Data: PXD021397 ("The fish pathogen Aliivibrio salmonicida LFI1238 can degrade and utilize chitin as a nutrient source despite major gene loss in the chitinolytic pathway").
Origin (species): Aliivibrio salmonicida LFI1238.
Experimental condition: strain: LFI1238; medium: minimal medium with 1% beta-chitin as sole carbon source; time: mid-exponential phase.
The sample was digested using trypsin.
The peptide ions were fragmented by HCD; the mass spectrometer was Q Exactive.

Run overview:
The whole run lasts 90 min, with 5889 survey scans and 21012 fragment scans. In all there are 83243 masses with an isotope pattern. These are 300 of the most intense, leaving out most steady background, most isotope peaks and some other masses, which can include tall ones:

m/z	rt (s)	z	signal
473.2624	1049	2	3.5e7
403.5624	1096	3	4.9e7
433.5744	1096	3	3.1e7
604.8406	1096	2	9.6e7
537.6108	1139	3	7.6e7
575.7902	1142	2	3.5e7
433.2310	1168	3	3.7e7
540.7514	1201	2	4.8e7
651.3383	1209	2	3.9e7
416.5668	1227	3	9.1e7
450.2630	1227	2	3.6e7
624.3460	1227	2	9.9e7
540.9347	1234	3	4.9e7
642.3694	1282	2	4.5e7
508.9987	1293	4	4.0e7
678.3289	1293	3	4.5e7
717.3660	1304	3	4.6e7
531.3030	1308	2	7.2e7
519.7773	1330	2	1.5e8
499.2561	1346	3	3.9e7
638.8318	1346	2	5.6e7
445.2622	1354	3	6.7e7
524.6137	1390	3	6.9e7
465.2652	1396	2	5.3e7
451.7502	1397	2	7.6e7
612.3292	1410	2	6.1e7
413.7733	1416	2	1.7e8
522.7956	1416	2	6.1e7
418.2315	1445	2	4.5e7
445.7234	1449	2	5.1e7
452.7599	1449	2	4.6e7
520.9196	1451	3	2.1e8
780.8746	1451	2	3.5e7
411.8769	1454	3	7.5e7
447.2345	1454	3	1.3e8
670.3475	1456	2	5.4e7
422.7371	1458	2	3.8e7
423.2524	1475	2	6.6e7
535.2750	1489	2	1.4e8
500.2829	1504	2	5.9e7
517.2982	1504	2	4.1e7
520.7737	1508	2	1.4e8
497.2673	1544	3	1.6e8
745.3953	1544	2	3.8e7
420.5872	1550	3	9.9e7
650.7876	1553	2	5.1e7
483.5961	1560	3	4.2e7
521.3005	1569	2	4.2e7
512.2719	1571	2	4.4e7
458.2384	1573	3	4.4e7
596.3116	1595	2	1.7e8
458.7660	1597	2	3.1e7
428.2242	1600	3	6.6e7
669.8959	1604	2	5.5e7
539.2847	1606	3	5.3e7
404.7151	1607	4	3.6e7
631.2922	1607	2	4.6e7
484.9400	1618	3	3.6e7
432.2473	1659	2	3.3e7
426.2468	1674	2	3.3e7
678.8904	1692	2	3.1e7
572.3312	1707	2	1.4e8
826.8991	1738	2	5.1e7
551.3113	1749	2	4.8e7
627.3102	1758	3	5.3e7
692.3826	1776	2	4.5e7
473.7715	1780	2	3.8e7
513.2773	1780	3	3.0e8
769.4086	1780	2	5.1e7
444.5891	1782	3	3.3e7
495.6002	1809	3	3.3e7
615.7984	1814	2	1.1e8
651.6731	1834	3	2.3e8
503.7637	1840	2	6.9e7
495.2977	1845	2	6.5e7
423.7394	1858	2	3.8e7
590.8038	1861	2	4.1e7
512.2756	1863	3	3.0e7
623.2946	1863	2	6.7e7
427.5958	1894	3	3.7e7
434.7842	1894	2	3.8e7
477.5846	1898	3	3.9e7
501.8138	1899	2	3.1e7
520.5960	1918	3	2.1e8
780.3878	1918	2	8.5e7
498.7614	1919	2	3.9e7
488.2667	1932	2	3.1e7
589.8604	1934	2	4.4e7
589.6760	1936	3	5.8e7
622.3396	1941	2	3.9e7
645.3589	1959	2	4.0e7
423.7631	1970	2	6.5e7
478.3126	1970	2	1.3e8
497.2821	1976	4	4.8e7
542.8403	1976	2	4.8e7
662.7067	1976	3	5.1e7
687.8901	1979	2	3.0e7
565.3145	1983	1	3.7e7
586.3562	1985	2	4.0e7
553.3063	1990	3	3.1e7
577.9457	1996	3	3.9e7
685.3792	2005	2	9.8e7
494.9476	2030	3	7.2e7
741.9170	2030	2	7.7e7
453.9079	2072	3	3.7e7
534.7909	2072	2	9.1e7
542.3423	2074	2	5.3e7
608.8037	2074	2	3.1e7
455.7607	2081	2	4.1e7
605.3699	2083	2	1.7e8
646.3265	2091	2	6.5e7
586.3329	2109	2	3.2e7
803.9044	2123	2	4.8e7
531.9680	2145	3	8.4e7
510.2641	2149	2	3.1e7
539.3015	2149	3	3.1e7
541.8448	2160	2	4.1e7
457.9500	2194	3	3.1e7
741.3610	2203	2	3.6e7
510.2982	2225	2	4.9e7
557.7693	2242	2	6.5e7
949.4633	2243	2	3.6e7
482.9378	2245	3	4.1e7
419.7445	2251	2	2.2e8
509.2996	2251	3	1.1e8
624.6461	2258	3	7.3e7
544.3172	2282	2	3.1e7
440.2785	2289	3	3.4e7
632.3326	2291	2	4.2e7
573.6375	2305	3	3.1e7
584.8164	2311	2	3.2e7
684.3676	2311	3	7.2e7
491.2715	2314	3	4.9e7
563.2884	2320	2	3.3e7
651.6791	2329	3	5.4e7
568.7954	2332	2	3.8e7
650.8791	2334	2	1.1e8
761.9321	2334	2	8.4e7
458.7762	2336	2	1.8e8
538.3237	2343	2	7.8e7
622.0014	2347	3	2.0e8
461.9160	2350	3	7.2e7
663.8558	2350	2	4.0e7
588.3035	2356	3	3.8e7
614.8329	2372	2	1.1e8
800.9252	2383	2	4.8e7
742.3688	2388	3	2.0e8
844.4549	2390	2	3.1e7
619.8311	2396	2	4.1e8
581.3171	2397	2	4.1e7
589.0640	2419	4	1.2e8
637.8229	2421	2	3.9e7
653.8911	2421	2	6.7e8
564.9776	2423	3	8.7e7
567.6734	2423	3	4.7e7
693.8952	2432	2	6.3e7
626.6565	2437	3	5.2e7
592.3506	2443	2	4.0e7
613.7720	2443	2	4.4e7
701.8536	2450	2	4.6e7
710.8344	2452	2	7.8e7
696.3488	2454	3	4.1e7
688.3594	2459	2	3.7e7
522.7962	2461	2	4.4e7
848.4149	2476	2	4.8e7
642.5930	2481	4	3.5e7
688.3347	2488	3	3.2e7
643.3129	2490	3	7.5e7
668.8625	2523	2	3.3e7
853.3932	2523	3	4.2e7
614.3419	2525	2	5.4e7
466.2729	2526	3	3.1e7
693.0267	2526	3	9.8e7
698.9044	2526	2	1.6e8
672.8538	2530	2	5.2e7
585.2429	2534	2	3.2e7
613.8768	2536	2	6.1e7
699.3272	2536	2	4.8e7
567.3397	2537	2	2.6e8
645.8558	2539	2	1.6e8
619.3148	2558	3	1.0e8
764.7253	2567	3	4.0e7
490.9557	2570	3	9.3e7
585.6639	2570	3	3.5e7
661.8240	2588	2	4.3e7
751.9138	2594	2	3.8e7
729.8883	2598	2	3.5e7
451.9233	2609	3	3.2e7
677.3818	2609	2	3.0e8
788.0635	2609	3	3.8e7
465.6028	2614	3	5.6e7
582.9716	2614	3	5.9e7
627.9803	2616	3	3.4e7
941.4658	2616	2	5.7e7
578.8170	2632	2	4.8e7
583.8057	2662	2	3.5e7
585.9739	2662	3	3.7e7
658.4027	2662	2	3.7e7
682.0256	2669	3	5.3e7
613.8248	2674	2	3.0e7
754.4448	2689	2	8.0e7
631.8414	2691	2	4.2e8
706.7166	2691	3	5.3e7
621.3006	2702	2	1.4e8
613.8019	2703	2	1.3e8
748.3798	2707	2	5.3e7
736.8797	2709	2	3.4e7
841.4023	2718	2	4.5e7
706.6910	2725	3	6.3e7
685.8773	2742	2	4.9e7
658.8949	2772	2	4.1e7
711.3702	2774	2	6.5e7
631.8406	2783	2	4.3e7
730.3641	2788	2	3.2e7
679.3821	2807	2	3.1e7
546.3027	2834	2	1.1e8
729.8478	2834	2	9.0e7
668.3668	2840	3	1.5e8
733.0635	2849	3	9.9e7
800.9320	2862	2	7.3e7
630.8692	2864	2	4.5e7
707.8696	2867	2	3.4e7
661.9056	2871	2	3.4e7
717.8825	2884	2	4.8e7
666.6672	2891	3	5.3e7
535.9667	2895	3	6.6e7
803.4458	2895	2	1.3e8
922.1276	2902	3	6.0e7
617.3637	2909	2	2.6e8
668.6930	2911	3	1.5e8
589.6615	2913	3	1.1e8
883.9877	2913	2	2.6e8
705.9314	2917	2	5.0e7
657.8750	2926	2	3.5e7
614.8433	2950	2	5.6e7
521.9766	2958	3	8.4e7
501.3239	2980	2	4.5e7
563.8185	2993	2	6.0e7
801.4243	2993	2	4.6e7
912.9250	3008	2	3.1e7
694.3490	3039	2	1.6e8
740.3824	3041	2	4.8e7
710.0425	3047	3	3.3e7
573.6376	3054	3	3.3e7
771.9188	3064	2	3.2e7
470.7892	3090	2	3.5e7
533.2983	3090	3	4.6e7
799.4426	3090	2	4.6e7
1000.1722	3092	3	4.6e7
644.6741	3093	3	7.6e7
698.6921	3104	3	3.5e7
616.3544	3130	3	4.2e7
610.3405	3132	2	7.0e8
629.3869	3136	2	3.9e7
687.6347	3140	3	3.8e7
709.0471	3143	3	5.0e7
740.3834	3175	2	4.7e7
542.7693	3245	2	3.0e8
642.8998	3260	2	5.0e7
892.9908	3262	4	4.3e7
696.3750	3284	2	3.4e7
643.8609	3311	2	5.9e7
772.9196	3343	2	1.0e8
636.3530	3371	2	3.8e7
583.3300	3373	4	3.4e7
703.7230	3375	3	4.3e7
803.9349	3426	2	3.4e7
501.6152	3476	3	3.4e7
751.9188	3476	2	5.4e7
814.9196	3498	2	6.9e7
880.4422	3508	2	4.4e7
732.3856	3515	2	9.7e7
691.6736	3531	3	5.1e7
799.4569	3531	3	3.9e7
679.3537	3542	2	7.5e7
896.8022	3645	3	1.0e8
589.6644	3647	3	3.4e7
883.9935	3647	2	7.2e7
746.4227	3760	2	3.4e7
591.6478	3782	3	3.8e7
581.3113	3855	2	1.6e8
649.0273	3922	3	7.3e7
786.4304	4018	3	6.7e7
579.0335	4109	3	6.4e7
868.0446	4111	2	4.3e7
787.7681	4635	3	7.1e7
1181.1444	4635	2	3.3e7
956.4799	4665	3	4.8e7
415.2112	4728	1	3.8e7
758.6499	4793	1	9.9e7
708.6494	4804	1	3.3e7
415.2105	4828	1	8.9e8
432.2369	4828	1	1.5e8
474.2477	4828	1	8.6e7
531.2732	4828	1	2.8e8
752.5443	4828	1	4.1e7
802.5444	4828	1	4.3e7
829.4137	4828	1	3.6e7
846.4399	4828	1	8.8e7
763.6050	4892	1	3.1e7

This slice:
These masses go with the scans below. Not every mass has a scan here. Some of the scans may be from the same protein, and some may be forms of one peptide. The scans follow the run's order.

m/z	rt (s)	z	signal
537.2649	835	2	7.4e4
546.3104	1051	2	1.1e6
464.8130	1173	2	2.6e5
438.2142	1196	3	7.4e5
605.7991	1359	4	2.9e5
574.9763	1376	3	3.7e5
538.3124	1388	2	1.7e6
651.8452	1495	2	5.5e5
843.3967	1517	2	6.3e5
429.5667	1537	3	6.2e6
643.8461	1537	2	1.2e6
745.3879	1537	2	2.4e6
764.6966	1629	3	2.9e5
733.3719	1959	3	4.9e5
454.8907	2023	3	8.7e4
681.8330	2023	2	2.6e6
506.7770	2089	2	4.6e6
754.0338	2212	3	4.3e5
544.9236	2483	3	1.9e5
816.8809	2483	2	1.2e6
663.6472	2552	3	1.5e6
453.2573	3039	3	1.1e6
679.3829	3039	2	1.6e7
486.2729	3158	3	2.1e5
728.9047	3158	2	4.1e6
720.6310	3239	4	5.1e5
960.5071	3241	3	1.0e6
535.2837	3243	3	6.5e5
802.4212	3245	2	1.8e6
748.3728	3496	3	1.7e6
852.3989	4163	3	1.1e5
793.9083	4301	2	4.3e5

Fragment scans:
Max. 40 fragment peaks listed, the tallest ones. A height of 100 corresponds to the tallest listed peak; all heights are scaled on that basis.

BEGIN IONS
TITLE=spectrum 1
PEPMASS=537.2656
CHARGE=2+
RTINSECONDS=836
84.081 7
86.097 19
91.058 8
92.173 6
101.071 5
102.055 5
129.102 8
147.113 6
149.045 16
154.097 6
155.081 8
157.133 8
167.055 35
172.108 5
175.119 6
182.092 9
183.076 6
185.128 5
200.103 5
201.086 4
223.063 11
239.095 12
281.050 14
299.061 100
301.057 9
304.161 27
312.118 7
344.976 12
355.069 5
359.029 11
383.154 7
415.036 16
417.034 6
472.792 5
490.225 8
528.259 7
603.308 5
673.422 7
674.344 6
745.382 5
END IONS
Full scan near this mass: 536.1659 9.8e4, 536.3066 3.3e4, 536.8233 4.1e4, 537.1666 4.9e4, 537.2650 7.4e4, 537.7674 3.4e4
Ion assignments: y1 +R 175.119; y2 +E 304.161; y4 +AD 490.225; y5 +L 603.308; y6 +A 674.344; y7 +A 745.382; b2 +QA 200.103; b2-H2O 182.092; b2-NH3 183.076; b3-NH3 312.118; b4-NH3 383.154; a1 101.071; a2 172.108; parent-H2O++ 528.259; imm L/I 86.097; imm E 102.055
Rank 1: QAEAALADER
ID confidence: 99%

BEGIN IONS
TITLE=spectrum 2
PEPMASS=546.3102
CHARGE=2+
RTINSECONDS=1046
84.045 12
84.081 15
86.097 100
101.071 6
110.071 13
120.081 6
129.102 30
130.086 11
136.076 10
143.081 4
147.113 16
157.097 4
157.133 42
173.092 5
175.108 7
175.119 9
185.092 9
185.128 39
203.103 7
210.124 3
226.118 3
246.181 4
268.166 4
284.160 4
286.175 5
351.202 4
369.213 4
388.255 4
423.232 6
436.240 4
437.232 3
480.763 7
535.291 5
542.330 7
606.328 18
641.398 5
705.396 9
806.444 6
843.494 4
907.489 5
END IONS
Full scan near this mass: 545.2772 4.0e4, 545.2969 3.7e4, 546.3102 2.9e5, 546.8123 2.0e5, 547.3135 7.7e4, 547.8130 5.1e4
Ion assignments: y1 +K 147.113; y2 +V 246.181; y4 +AA 388.255; y5 +M[+15.9949] 535.291; y6 +A 606.328; y7 +V 705.396; y8 +T 806.444; y9 +T 907.489; b2 +IA 185.128; b3 +T 286.175; y1-H2O 129.102; y1-NH3 130.086; y6-CH4SO 542.330; y7-CH4SO 641.398; y9-CH4SO 843.494; y10-H2O++ 480.763; b3-H2O 268.166; b4-H2O 369.213; a2 157.133; internal AA 143.081; internal AT 173.092; internal TT-CO 175.108; internal TT-H2O 185.092; internal TT 203.103; imm K-NH3 84.081; imm L/I 86.097
Rank 1: IATTVAM[+15.9949]AAVK
ID confidence: 99%

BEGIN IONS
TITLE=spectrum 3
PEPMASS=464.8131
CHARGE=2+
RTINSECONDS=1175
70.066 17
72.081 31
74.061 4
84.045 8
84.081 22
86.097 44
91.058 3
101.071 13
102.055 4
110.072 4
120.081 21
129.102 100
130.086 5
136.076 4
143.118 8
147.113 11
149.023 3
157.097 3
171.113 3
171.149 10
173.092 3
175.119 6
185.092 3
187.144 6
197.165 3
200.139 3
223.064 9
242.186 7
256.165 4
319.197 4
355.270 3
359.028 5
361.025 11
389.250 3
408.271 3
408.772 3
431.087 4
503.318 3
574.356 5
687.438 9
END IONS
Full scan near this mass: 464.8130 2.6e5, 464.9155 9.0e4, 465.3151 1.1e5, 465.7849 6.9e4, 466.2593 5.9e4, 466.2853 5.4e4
Ion assignments: y1 +K 147.113; y3 +TA 319.197; y5 +AL 503.318; y6 +A 574.356; y7 +L 687.438; y8++ +K 408.271; b2 +LK 242.186; b3 +L 355.270; y1-H2O 129.102; y1-NH3 130.086; y2-H2O 200.139; internal LAA 256.165; imm T 74.061; imm K-NH3 84.081; imm L/I 86.097
Rank 1: LKLAALTAK
ID confidence: 99%

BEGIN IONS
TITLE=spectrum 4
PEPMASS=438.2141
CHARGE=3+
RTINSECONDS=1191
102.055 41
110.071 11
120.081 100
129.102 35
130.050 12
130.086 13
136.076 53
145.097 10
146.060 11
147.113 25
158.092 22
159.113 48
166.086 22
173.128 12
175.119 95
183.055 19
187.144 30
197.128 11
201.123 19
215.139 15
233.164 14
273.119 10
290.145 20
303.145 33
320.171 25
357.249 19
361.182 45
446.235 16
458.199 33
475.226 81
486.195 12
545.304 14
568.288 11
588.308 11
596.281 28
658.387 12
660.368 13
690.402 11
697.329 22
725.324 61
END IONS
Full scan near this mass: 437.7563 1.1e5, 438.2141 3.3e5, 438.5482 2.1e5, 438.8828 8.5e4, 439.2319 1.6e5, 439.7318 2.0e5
Ion assignments: y1 +R 175.119; y2 +D 290.145; y3 +A 361.182; y4 +N 475.226; y5 +L 588.308; b2 +YR 320.171; b4 +FE 596.281; b5 +E 725.324; y1-NH3 158.092; y2-NH3 273.119; y4-NH3 458.199; b2-NH3 303.145; a4 568.288; a5 697.329; imm E 102.055; imm F 120.081; imm Y 136.076
Rank 1: YRFEELNADR
ID confidence: 99%

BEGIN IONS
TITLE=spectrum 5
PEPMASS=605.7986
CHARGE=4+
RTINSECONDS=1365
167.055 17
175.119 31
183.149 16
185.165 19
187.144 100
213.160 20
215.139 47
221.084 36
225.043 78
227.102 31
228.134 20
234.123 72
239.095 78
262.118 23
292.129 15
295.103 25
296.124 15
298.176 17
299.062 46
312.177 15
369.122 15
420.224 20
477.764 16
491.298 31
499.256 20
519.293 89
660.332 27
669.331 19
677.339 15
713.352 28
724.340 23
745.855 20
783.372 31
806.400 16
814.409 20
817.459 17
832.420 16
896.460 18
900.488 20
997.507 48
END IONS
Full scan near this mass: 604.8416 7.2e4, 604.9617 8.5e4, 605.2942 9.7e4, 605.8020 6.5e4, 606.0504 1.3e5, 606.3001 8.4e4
Ion assignments: b4 420.224; b5 +V 519.293; b8 +PES 832.420; b8-H2O 814.409; b17-H2O++ 896.460; a5 491.298
Rank 1: KAGYVPESVSLEHHAFGM[+15.9949]M[+15.9949]LGK
ID confidence: 60%

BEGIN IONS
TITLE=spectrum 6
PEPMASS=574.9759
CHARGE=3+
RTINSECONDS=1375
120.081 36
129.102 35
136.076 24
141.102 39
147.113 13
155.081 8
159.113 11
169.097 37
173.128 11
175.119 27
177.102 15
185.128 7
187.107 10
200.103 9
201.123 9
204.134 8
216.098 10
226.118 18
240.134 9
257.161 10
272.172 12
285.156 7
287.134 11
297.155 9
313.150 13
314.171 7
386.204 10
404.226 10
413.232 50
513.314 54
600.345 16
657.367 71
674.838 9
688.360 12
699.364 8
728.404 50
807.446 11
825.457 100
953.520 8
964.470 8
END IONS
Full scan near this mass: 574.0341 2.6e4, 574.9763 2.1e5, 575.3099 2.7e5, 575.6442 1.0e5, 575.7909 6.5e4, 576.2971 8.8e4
Ion assignments: y1 +R 175.119; y5 513.314; y5++ 257.161; y6 +S 600.345; y7 +G 657.367; y8 +A 728.404; y9 +P 825.457; y9++ 413.232; y11 +GA 953.520; b2 +VS 187.107; b4 +QA 386.204; b7 +LEA 699.364; y9-H2O 807.446; y9-H2O++ 404.226; b2-H2O 169.097; b3-H2O 297.155; a2 159.113; internal AL 185.128; internal QA 200.103; internal SQ 216.098; internal GAP 226.118; internal APA 240.134; internal SQA 287.134; internal PAGS 313.150; internal ALE 314.171
Rank 1: VSQALEAAGAPAGSPAAVR
ID confidence: 99%

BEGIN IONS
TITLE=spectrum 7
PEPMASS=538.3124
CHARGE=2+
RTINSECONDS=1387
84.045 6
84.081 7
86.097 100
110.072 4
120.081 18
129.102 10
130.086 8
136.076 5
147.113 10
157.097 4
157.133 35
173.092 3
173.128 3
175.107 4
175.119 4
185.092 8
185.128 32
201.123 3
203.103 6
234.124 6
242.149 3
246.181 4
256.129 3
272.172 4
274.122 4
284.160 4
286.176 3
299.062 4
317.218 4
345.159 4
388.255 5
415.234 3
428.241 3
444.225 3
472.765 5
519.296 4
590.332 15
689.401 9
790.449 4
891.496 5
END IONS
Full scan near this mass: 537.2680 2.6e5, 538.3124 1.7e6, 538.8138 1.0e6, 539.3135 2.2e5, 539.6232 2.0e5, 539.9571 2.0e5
Against scan 2, this peptide measures about 16.00 Da lighter. Shared peaks include scan 2's b2, b3, y1, y2 and y4. Shifted by that mass: scan 2's y5 to 519.296, y6 to 590.332, y7 to 689.401, y8 to 790.449, y9 to 891.496.
Ion assignments: y1 +K 147.113; y2 +V 246.181; y3 +A 317.218; y4 +A 388.255; y5 +M 519.296; y6 +A 590.332; y7 +V 689.401; y8 +T 790.449; y9 +T 891.496; b2 +IA 185.128; b3 +T 286.176; y1-H2O 129.102; y1-NH3 130.086; y10-H2O++ 472.765; a2 157.133; internal AT 173.092; internal TV-CO 173.128; internal TT-CO 175.107; internal TT-H2O 185.092; internal TV 201.123; internal TT 203.103; internal AAV 242.149; internal AMA 274.122; internal AMAA 345.159; imm K-NH3 84.081; imm L/I 86.097
Rank 1: IATTVAMAAVK
ID confidence: 99%

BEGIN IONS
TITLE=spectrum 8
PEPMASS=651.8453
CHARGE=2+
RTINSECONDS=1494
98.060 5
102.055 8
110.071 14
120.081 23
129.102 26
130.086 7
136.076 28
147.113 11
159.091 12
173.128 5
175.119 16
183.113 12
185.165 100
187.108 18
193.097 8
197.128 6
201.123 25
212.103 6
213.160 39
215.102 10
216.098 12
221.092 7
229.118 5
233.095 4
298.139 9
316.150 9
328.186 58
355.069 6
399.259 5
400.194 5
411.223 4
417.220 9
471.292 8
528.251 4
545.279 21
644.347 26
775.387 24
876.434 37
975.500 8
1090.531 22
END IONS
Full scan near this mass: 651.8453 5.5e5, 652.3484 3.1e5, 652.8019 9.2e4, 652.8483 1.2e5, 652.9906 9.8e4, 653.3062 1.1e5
Ion assignments: y1 +R 175.119; y3 +NQ 417.220; y4 +Q 545.279; y5 +V 644.347; y6 +M 775.387; y7 +T 876.434; y8 +V 975.500; y9 +D 1090.531; b2 +LV 213.160; b3 +D 328.186; y3-NH3 400.194; y4-NH3 528.251; a2 185.165; internal VT-CO 173.128; internal VT-H2O 183.113; internal VD-CO 187.108; internal VT 201.123; internal VD 215.102; internal TM 233.095; internal DVT-H2O 298.139; internal DVT 316.150
Rank 1: LVDVTMVQNQR
ID confidence: 99%

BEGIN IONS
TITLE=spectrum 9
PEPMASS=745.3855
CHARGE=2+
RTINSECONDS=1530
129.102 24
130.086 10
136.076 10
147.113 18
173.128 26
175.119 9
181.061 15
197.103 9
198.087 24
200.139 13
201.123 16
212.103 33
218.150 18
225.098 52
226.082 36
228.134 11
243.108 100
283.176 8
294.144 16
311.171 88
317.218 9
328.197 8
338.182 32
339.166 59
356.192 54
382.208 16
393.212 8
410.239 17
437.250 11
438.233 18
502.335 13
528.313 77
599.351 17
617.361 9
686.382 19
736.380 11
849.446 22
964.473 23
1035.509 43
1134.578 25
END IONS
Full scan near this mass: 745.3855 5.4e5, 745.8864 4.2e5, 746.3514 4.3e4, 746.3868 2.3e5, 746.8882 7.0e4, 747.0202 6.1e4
Ion assignments: y1 +K 147.113; y2 +A 218.150; y3 +V 317.218; y5 +PN 528.313; y6 +A 599.351; y7 +S 686.382; y8 +Y 849.446; y9 +D 964.473; y10 +A 1035.509; y11 +V 1134.578; b2 +QN 243.108; b3 +I 356.192; y1-H2O 129.102; y1-NH3 130.086; y2-H2O 200.139; y2-NH3 201.123; b2-H2O 225.098; b2-NH3 226.082; b3-H2O 338.182; b3-NH3 339.166; b4-H2O 437.250; b4-NH3 438.233; a3 328.197; parent-H2O++ 736.380; internal PN 212.103; internal NI 228.134; internal PNV 311.171; internal APNV 382.208; imm Y 136.076
Rank 1: QNIVADYSAPNVAK
ID confidence: 99%

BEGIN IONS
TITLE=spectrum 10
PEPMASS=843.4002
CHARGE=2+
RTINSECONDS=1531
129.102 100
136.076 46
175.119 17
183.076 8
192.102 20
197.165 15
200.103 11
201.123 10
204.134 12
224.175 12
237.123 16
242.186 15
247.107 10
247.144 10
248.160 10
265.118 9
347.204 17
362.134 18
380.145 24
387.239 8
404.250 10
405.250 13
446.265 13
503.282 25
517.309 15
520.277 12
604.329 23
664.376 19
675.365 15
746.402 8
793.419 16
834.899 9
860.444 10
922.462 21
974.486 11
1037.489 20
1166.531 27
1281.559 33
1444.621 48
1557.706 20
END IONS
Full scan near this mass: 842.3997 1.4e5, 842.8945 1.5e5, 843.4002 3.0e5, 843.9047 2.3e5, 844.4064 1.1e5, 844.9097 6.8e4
Ion assignments: y1 +R 175.119; y3 +TA 347.204; y5 +AV 517.309; y6 +F 664.376; y7 +E 793.419; y8 +E 922.462; y9 +D 1037.489; y10 +E 1166.531; y11 +D 1281.559; y12 +Y 1444.621; y13 +L 1557.706; b2 +KL 242.186; b3 +Y 405.250; b4 +D 520.277; b2-H2O 224.175; b3-H2O 387.239; internal VT 201.123; imm Y 136.076
Rank 1: KLYDEDEEFAVTAR
ID confidence: 90%

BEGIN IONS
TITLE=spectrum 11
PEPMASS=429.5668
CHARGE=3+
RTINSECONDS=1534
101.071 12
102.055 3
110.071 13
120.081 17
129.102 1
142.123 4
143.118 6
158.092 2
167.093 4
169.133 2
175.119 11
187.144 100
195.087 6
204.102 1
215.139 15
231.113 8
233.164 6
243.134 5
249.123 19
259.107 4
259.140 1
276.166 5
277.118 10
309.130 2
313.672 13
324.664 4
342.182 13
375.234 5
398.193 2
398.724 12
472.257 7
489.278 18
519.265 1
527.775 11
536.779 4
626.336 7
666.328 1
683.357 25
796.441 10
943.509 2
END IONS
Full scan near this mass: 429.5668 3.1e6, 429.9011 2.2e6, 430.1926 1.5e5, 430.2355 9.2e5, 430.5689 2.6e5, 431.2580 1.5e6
Ion assignments: y1 +R 175.119; y2 +T 276.166; y3 +V 375.234; y4 +N 489.278; y5 +H 626.336; y5++ 313.672; y6 +G 683.357; y6++ 342.182; y7 +L 796.441; y7++ 398.724; y8 +F 943.509; y8++ 472.257; y9++ +E 536.779; b2 +TL 215.139; y1-NH3 158.092; y2-NH3 259.140; y6-NH3 666.328; y9-H2O++ 527.775; a2 187.144; internal GH-CO 167.093; internal GH 195.087; internal LE 243.134; internal EF-CO 249.123; internal EF-H2O 259.107; internal EF 277.118; internal GHN 309.130; imm E 102.055; imm H 110.071; imm F 120.081
Rank 1: TLEFLGHNVTR
ID confidence: 99%

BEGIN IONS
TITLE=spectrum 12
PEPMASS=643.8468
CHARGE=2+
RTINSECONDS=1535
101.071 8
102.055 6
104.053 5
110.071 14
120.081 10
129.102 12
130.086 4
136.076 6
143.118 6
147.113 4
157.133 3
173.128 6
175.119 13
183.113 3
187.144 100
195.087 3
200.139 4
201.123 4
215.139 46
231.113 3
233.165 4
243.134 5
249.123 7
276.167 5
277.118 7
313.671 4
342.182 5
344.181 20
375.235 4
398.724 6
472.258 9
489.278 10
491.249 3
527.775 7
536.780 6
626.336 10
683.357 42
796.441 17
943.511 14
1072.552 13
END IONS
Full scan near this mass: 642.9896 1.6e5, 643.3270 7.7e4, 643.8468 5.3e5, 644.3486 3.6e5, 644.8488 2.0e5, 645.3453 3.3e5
Same neutral mass as scan 11, in a different charge state and at about the same time. The peaks in common include that scan's y5++, y6, y6++, y7, y7++, y8, y8++ and y9++.
Ion assignments: y1 +R 175.119; y2 +T 276.167; y3 +V 375.235; y4 +N 489.278; y5 +H 626.336; y5++ 313.671; y6 +G 683.357; y6++ 342.182; y7 +L 796.441; y7++ 398.724; y8 +F 943.511; y8++ 472.258; y9 +E 1072.552; y9++ 536.780; b2 +TL 215.139; b3 +E 344.181; b4 +F 491.249; y9-H2O++ 527.775; a2 187.144; internal VT-CO 173.128; internal VT-H2O 183.113; internal GH 195.087; internal VT 201.123; internal LE 243.134; internal EF-CO 249.123; internal EF 277.118; imm E 102.055; imm H 110.071; imm F 120.081
Rank 1: TLEFLGHNVTR
ID confidence: 99%

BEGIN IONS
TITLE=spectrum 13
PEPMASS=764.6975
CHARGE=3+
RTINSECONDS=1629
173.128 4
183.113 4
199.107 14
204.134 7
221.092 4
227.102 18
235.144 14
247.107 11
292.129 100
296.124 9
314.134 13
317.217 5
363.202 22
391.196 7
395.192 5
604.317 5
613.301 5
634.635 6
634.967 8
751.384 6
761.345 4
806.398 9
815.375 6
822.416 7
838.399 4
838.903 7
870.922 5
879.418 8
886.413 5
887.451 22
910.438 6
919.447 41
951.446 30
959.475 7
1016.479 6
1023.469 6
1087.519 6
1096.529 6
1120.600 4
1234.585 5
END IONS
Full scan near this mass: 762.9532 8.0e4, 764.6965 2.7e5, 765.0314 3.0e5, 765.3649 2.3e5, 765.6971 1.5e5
Ion assignments: y2 +GK 204.134; y3 +L 317.217; y7 815.375; y8 +A 886.413; y9 +H 1023.469; y15++ 838.399; y17++ +PE 951.446; b3 +AGY 292.129; b4 +V 391.196; y7-CH4SO 751.384; y8-CH4SO 822.416; y9-CH4SO 959.475; y10-CH4SO 1096.529; y15-CH4SO++ 806.398; y17-CH4SO++ 919.447; a4 363.202; internal PES-H2O 296.124; internal PES 314.134; y15++ isotope 838.903
Rank 1: AGYVPESVSLEHHAFGM[+15.9949]M[+15.9949]LGK
ID confidence: 90%

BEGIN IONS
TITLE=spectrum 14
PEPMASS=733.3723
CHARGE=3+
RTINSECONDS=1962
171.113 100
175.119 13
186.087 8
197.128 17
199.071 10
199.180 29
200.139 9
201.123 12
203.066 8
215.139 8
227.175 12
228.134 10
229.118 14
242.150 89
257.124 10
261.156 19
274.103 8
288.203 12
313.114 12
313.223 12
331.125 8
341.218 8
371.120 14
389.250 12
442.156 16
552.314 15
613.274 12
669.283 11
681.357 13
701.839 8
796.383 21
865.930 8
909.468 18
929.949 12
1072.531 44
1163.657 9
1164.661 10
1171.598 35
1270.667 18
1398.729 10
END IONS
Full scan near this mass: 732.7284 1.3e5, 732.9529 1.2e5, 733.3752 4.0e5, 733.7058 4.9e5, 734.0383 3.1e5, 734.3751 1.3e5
Ion assignments: y2 +NK 261.156; y3 +K 389.250; y4 +Y 552.314; y5 +E 681.357; y6 +D 796.383; y7 +L 909.468; y8 +Y 1072.531; y9 +V 1171.598; y10 +V 1270.667; y11 +Q 1398.729; b2 +GL 171.113; b3 +A 242.150; b4 +V 341.218; a4 313.223; internal QV-CO 200.139; internal VE-CO 201.123; internal SD 203.066; internal QV 228.134; internal VE 229.118; internal GAQ 257.124; internal SDGA 331.125
Rank 1: GLAVESDGAQVVYLDEYKNK
ID confidence: 99%

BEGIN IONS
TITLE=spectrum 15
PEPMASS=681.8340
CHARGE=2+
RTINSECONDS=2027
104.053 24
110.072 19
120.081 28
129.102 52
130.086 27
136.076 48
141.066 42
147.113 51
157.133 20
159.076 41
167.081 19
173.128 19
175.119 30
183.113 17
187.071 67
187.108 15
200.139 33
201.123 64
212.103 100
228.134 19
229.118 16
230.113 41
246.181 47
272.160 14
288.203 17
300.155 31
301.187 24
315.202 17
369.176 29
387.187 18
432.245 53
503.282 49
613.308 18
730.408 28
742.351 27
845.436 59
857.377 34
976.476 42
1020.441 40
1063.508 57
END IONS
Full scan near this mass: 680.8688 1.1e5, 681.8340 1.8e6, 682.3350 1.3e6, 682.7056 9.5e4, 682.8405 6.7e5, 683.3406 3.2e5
Ion assignments: y1 +K 147.113; y2 +V 246.181; y4 +GE 432.245; y5 +A 503.282; y7 +NL 730.408; y8 +D 845.436; y9 +M 976.476; y10 +S 1063.508; b2 +AD 187.071; b3 +L 300.155; b4 +S 387.187; y1-H2O 129.102; y1-NH3 130.086; b4-H2O 369.176; a2 159.076; a3 272.160; internal LS-CO 173.128; internal LS-H2O 183.113; internal NL-CO 200.139; internal LS 201.123; internal NL 228.134; internal DL 229.118; imm M 104.053
Rank 1: ADLSMDNLAGEVK
ID confidence: 99%
Likely co-fragmented peptide: ASALYDEYFQR [z=2] - y1 175.119; b3 230.113; y4 613.308; y5 742.351; y6 857.377; y7 1020.441

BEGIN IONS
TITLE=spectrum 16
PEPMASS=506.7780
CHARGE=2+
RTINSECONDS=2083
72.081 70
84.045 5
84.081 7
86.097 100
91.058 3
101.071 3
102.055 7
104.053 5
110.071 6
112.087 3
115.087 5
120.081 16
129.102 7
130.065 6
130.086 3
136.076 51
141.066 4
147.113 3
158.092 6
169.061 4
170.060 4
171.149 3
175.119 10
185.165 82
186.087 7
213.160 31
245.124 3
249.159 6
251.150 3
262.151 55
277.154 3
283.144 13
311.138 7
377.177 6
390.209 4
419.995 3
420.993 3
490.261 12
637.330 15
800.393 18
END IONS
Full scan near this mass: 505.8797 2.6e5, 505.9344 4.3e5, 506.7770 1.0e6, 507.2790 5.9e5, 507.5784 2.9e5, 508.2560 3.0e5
Ion assignments: y1 +R 175.119; y2 +S 262.151; y3 +D 377.177; y4 +I 490.261; y5 +F 637.330; y6 +Y 800.393; b2 +VL 213.160; y1-NH3 158.092; y2-NH3 245.124; a2 185.165; internal LY-CO 249.159; internal LY 277.154; internal YF-CO 283.144; internal YF 311.138; imm V 72.081; imm L/I 86.097; imm R-NH3 112.087; imm F 120.081; imm Y 136.076
Rank 1: VLYFIDSR
ID confidence: 99%

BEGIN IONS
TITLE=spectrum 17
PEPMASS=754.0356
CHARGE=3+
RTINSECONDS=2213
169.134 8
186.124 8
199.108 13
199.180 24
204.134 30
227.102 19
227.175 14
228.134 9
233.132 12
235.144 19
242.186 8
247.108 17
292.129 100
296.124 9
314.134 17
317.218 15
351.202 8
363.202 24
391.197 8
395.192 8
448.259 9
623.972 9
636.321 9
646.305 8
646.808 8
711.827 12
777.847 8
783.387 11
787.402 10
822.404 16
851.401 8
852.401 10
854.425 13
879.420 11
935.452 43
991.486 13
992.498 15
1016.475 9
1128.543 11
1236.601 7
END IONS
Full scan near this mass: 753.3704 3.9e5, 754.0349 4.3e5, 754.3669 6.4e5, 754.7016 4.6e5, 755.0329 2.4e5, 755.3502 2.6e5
Compared with scan 13, this peptide measures about 31.99 Da lighter. The peaks in common include that scan's b3, b4, y2 and y3. Shifted by that mass, divided by the ion's charge: scan 13's y7 to 783.387, y8 to 854.425, y9 to 991.486, y15++ to 822.404, y17++ to 935.452.
Ion assignments: y2 +GK 204.134; y3 +L 317.218; y4 +M 448.259; y6 +GM 636.321; y7 +F 783.387; y8 +A 854.425; y9 +H 991.486; y10 +H 1128.543; y15++ 822.404; y17++ +PE 935.452; b3 +AGY 292.129; b4 +V 391.197; y2-H2O 186.124; a4 363.202; internal PE-CO 199.108; internal PE 227.102; internal PES-H2O 296.124; internal PES 314.134
Rank 1: AGYVPESVSLEHHAFGMMLGK
ID confidence: 99%

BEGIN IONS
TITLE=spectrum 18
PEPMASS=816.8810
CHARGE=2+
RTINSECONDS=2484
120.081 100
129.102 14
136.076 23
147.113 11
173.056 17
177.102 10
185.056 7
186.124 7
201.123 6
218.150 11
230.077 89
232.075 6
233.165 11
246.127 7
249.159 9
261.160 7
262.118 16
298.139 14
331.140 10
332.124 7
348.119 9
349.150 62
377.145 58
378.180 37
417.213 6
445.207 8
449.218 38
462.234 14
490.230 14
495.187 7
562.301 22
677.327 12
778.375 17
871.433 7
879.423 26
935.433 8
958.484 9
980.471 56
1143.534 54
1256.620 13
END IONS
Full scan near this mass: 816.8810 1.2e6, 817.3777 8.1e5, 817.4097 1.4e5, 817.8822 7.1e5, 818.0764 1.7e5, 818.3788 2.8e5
Ion assignments: y1 +K 147.113; y2 +A 218.150; y3 +C[+57.0215] 378.180; y4 +A 449.218; y5 +I 562.301; y6 +D 677.327; y7 +T 778.375; y8 +T 879.423; y9 +T 980.471; y10 +Y 1143.534; y11 +L 1256.620; b2 +DG 173.056; b3 +G 230.077; b4 +F 377.145; b5 +L 490.230; y1-H2O 129.102; y2-NH3 201.123; a4 349.150; a5 462.234; internal AC[+57.0215] 232.075; internal FL-CO 233.165; internal FL 261.160; internal GGF 262.118; imm F 120.081; imm Y 136.076
Rank 1: DGGFLYTTTDIAC[+57.0215]AK
ID confidence: 99%

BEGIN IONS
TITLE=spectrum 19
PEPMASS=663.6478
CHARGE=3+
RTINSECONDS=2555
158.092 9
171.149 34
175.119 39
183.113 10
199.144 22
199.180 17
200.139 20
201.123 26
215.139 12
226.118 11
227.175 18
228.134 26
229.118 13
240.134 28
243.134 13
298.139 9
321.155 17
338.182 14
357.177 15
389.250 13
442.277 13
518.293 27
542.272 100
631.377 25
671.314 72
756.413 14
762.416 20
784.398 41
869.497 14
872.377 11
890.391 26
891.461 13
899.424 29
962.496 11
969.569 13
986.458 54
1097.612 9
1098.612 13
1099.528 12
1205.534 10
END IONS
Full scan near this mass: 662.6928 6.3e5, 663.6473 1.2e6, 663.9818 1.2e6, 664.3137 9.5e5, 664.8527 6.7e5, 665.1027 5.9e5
Ion assignments: y1 +R 175.119; y2 +Y 338.182; y4 +GF 542.272; y5 +E 671.314; y6 +L 784.398; y7 +D 899.424; y8 +S 986.458; b8 890.391; b11 +LSD 1205.534; y1-NH3 158.092; y2-NH3 321.155; b2-H2O 240.134; b3-NH3 298.139; b8-H2O 872.377; internal LS-H2O 183.113; internal LS 201.123; internal EL-CO 215.139; internal EV 229.118; internal EL 243.134
Rank 1: EKGEVSMELSDLEGFYR
ID confidence: 99%
Likely co-fragmented peptide: VVVEKPQVEVKDEDVAEMLETLR [z=4] - b2 199.144; y3 389.250; y4 518.293; y5 631.377; y6 762.416; y7 891.461; y8 962.496

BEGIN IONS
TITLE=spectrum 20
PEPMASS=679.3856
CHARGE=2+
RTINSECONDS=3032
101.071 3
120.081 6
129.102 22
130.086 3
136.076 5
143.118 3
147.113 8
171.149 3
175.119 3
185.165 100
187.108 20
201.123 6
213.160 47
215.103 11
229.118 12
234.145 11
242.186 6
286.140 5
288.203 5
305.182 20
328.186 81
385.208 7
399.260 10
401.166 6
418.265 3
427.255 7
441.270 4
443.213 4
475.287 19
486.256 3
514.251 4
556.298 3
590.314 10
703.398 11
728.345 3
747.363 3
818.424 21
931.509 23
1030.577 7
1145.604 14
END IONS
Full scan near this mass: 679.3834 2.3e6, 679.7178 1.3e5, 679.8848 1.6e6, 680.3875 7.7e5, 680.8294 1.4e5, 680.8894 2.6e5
Ion assignments: y1 +K 147.113; y2 +S 234.145; y3 +A 305.182; y4 +I 418.265; y5 +G 475.287; y6 +D 590.314; y7 +L 703.398; y8 +D 818.424; y9 +L 931.509; y10 +V 1030.577; y11 +D 1145.604; b2 +VL 213.160; b3 +D 328.186; b4 +V 427.255; y1-H2O 129.102; y1-NH3 130.086; a2 185.165; a4 399.260; internal DV-CO 187.108; internal LD-CO 201.123; internal DV 215.103; internal LD 229.118; internal LDG 286.140; internal DLDG 401.166; internal LDVL 441.270; internal DVLD 443.213
Rank 1: VLDVLDLDGIASK
ID confidence: 99%

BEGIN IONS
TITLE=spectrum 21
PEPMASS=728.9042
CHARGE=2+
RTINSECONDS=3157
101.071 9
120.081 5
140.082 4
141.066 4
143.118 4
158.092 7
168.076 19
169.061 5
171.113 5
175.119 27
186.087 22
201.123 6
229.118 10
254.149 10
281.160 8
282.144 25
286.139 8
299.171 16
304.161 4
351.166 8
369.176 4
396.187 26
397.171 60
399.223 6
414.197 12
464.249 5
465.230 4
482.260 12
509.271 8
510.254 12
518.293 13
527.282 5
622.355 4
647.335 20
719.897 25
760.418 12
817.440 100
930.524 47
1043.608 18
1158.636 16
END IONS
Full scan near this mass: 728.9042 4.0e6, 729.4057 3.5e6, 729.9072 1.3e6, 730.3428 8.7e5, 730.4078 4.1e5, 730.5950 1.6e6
Ion assignments: y1 +R 175.119; y2 +E 304.161; y4 +TL 518.293; y5 +E 647.335; y6 +I 760.418; y7 +G 817.440; y8 +L 930.524; y9 +L 1043.608; y10 +D 1158.636; b2 +QG 186.087; b3 +L 299.171; b4 +D 414.197; b5 +L 527.282; b2-H2O 168.076; b2-NH3 169.061; b3-H2O 281.160; b3-NH3 282.144; b4-H2O 396.187; b4-NH3 397.171; b5-H2O 509.271; b5-NH3 510.254; b6-H2O 622.355; a1 101.071; a2 158.092; parent-H2O++ 719.897; internal GL-CO 143.118; internal GL 171.113; internal LD-CO 201.123; internal LD 229.118; internal GLD 286.139; internal GLDL 399.223
Rank 1: QGLDLLGIETLER
ID confidence: 99%

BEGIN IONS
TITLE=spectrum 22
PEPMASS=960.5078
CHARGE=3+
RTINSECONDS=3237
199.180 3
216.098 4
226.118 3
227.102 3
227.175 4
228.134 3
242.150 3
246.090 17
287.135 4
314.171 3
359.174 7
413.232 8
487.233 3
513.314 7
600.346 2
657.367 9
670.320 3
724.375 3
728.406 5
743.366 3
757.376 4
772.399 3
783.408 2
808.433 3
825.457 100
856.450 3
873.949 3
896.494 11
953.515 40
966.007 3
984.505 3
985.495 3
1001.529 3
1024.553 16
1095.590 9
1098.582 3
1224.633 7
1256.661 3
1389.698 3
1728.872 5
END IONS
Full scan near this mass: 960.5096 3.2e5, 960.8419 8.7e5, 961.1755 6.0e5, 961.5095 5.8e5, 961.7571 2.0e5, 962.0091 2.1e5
Against scan 6, this peptide measures about 1156.60 Da heavier. The peaks in common include that scan's y5, y6, y7, y8, y9, y9++ and y11.
Ion assignments: y5 513.314; y6 +S 600.346; y7 +G 657.367; y8 +A 728.406; y9 +P 825.457; y9++ 413.232; y10 +A 896.494; y11 +G 953.515; y12 +A 1024.553; y13 +A 1095.590; y14 +E 1224.633; b2 +MN 246.090; b3 +I 359.174; b4 +Q 487.233; b11 1256.661; y9-NH3 808.433; b6-NH3 670.320; b7-NH3 783.408; internal LI-CO 199.180; internal QS 216.098; internal GAP 226.118; internal LI 227.175; internal NI 228.134; internal IQ 242.150; internal SQA 287.135; internal ALE 314.171
Rank 1: MNIQSLINDKVSQALEAAGAPAGSPAAVR
ID confidence: 99%
Likely co-fragmented peptide: GLIVNAGHGLTYHNVEAIAALPEIYELNIGHSIMGR [z=4] - y7 757.376; y9 984.505; y12 1389.698; y15 1728.872

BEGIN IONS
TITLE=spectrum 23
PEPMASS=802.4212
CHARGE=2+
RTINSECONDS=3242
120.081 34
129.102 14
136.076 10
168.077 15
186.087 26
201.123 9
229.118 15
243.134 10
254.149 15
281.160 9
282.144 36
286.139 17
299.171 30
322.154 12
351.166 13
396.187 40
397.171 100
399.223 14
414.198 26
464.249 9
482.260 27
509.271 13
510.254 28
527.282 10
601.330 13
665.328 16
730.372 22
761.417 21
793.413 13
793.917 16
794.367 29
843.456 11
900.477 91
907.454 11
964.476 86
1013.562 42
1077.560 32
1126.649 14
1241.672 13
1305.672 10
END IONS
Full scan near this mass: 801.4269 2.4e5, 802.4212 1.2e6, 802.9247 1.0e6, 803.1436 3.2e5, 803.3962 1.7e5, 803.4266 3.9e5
Relative to scan 21, this peptide measures about 147.03 Da heavier. The peaks in common include that scan's b2, b3, b4 and b5. Shifted by that mass: scan 21's y1 to 322.154 (y2 here), y4 to 665.328 (y5 here), y5 to 794.367 (y6 here), y6 to 907.454 (y7 here), y7 to 964.476 (y8 here).
Ion assignments: y2 +RM[+15.9949] 322.154; y5 +TLE 665.328; y6 +E 794.367; y7 +I 907.454; y8 +G 964.476; y9 +L 1077.560; y11 +DL 1305.672; b2 +QG 186.087; b3 +L 299.171; b4 +D 414.198; b5 +L 527.282; y5-CH4SO 601.330; y6-CH4SO 730.372; y7-CH4SO 843.456; y8-CH4SO 900.477; y9-CH4SO 1013.562; y10-CH4SO 1126.649; y11-CH4SO 1241.672; b2-H2O 168.077; b3-H2O 281.160; b3-NH3 282.144; b4-H2O 396.187; b4-NH3 397.171; b5-H2O 509.271; b5-NH3 510.254; parent-H2O++ 793.413; internal LD-CO 201.123; internal LD 229.118; internal IE 243.134; internal GLD 286.139; internal GLDL 399.223; parent-H2O++ isotope 793.917
Rank 1: QGLDLLGIETLERM[+15.9949]
ID confidence: 99%

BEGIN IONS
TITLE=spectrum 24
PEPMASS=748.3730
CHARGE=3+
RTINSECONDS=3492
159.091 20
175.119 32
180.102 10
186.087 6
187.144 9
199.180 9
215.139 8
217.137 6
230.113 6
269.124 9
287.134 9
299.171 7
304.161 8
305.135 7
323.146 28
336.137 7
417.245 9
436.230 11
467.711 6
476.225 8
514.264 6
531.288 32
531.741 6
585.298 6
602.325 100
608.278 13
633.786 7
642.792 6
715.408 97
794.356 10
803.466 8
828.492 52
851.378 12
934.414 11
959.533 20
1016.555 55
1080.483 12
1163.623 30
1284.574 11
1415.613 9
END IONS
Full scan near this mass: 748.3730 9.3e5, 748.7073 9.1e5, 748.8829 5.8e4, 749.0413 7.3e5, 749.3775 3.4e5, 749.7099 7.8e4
Ion assignments: y1 +R 175.119; y2 +E 304.161; y3 +L 417.245; y4 +N 531.288; y5 +A 602.325; y6 +I 715.408; y7 +L 828.492; y8 +M 959.533; y9 +G 1016.555; y10 +F 1163.623; b2 +AN 186.087; b3 +H 323.146; b4 +I 436.230; b6 +GD 608.278; b7 +W 794.356; b8 +G 851.378; b10 +TQ 1080.483; b12 +FG 1284.574; b12++ 642.792; b13 +M 1415.613; y2-NH3 287.134; y4-NH3 514.264; y5-NH3 585.298; b3-H2O 305.135; b5-NH3 476.225; b9-H2O 934.414; b9-H2O++ 467.711; b10-H2O++ 531.741; b12-H2O++ 633.786; internal TQ 230.113; internal IAN 299.171; internal FGM 336.137; imm W 159.091
Rank 1: ANHIGDWGTQFGMLIANLER
ID confidence: 99%

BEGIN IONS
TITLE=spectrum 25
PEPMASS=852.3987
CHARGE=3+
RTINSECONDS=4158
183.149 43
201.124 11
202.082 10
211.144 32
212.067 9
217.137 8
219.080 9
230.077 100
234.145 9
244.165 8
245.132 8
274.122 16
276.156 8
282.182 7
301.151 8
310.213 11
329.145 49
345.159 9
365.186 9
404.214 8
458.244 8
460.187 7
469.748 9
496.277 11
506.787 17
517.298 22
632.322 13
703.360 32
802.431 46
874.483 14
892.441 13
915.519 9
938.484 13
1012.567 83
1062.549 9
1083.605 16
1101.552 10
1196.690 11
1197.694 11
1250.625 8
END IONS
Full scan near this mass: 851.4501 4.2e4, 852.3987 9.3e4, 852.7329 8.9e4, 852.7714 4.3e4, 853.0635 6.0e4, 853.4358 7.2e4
Ion assignments: y2 +EK 276.156; y3 +Q 404.214; y4 +L 517.298; y5 +D 632.322; y6 +A 703.360; y7 +V 802.431; y8 +I 915.519; y9 +P 1012.567; y9++ 506.787; y10 +A 1083.605; y11 +L 1196.690; b2 +DN 230.077; b3 +V 329.145; b4 +M 460.187; b2-H2O 212.067; a2 202.082; a3 301.151; internal PI-CO 183.149; internal PI 211.144; internal ML-CO 217.137; internal SM 219.080; internal ML 245.132; internal LAP 282.182; internal PIV 310.213; internal NVM 345.159; internal PIVAD 496.277; y11 isotope 1197.694
Rank 1: DNVMGESMYNSMLAPIVADLQEK
ID confidence: 99%

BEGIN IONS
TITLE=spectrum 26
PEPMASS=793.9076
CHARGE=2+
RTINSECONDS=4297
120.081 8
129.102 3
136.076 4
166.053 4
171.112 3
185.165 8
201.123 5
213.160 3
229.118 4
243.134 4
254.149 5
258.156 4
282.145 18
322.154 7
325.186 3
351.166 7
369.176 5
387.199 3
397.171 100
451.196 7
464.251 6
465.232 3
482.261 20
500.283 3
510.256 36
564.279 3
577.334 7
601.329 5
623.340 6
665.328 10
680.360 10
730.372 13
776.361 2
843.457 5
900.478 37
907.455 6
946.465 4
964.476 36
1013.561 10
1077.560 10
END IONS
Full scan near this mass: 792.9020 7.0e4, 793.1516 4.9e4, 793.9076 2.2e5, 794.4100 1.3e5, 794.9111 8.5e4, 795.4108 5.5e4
Compared with scan 23, this peptide measures about 17.03 Da lighter. Recurring here: that scan's y2, y5, y7, y8 and y9. Shifted by that mass: that scan's b3 to 282.145, b4 to 397.171, b5 to 510.256.
Ion assignments: y1 +M[+15.9949] 166.053; y2 +R 322.154; y3 +E 451.196; y4 +L 564.279; y5 +T 665.328; y7 +IE 907.455; y8 +G 964.476; y9 +L 1077.560; b3 +[-17.0265]-QGL 282.145; b4 +D 397.171; b5 +L 510.256; b6 +L 623.340; b7 +G 680.360; y2-CH4SO 258.156; y3-CH4SO 387.199; y4-CH4SO 500.283; y5-CH4SO 601.329; y6-CH4SO 730.372; y6-H2O 776.361; y7-CH4SO 843.457; y8-CH4SO 900.478; y8-H2O 946.465; y9-CH4SO 1013.561; a3 254.149; a4 369.176; a5 482.261; internal GL 171.112; internal LD-CO 201.123; internal LD 229.118; internal IE 243.134
Rank 1: [-17.0265]-QGLDLLGIETLERM[+15.9949]
ID confidence: 99%

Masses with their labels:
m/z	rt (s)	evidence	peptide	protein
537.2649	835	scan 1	QAEAALADER	argS
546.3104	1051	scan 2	IATTVAM[+15.9949]AAVK	argS
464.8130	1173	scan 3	LKLAALTAK	argS
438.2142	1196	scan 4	YRFEELNADR	argS
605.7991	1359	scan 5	KAGYVPESVSLEHHAFGM[+15.9949]M[+15.9949]LGK (uncertain)	argS, if the peptide is right
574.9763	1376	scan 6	VSQALEAAGAPAGSPAAVR	argS
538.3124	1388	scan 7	IATTVAMAAVK	argS
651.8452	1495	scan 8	LVDVTMVQNQR	argS
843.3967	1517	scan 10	KLYDEDEEFAVTAR	argS
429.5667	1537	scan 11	TLEFLGHNVTR	argS
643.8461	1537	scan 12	TLEFLGHNVTR	argS
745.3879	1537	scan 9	QNIVADYSAPNVAK	argS
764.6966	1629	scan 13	AGYVPESVSLEHHAFGM[+15.9949]M[+15.9949]LGK	argS
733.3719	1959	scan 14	GLAVESDGAQVVYLDEYKNK	argS
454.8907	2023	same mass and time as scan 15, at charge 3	ADLSMDNLAGEVK	argS
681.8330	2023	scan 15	ADLSMDNLAGEVK	argS
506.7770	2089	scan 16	VLYFIDSR	argS
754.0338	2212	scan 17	AGYVPESVSLEHHAFGMMLGK	argS
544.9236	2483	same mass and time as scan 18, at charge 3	DGGFLYTTTDIAC[+57.0215]AK	argS
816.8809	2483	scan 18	DGGFLYTTTDIAC[+57.0215]AK	argS
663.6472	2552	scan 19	EKGEVSMELSDLEGFYR	argS
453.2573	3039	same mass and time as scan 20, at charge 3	VLDVLDLDGIASK	argS
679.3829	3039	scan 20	VLDVLDLDGIASK	argS
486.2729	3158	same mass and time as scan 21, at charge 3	QGLDLLGIETLER	argS
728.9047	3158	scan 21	QGLDLLGIETLER	argS
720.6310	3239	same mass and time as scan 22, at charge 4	MNIQSLINDKVSQALEAAGAPAGSPAAVR	argS
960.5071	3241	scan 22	MNIQSLINDKVSQALEAAGAPAGSPAAVR	argS
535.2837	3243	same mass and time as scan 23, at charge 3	QGLDLLGIETLERM[+15.9949]	argS
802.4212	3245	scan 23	QGLDLLGIETLERM[+15.9949]	argS
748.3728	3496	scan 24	ANHIGDWGTQFGMLIANLER	argS
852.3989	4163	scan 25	DNVMGESMYNSMLAPIVADLQEK	argS
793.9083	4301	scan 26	[-17.0265]-QGLDLLGIETLERM[+15.9949]	argS

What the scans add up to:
- Scans 1, 2, 3, 4, 6, 7, 8, 9, 10, 11, 12, 13, 14, 15, 16, 17, 18, 19, 20, 21, 22, 23, 24, 25 and 26: 21 peptides of Arginine--tRNA ligase (argS, B6EI57). These scans cover residues 1-29, 62-74, 95-104, 113-126, 145-175, 179-195, 199-212, 232-242, 254-296, 309-341, 356-376, 421-431, 475-487, 552-560 and 564-577 of its 577 residues. Scan 5 may belong here too.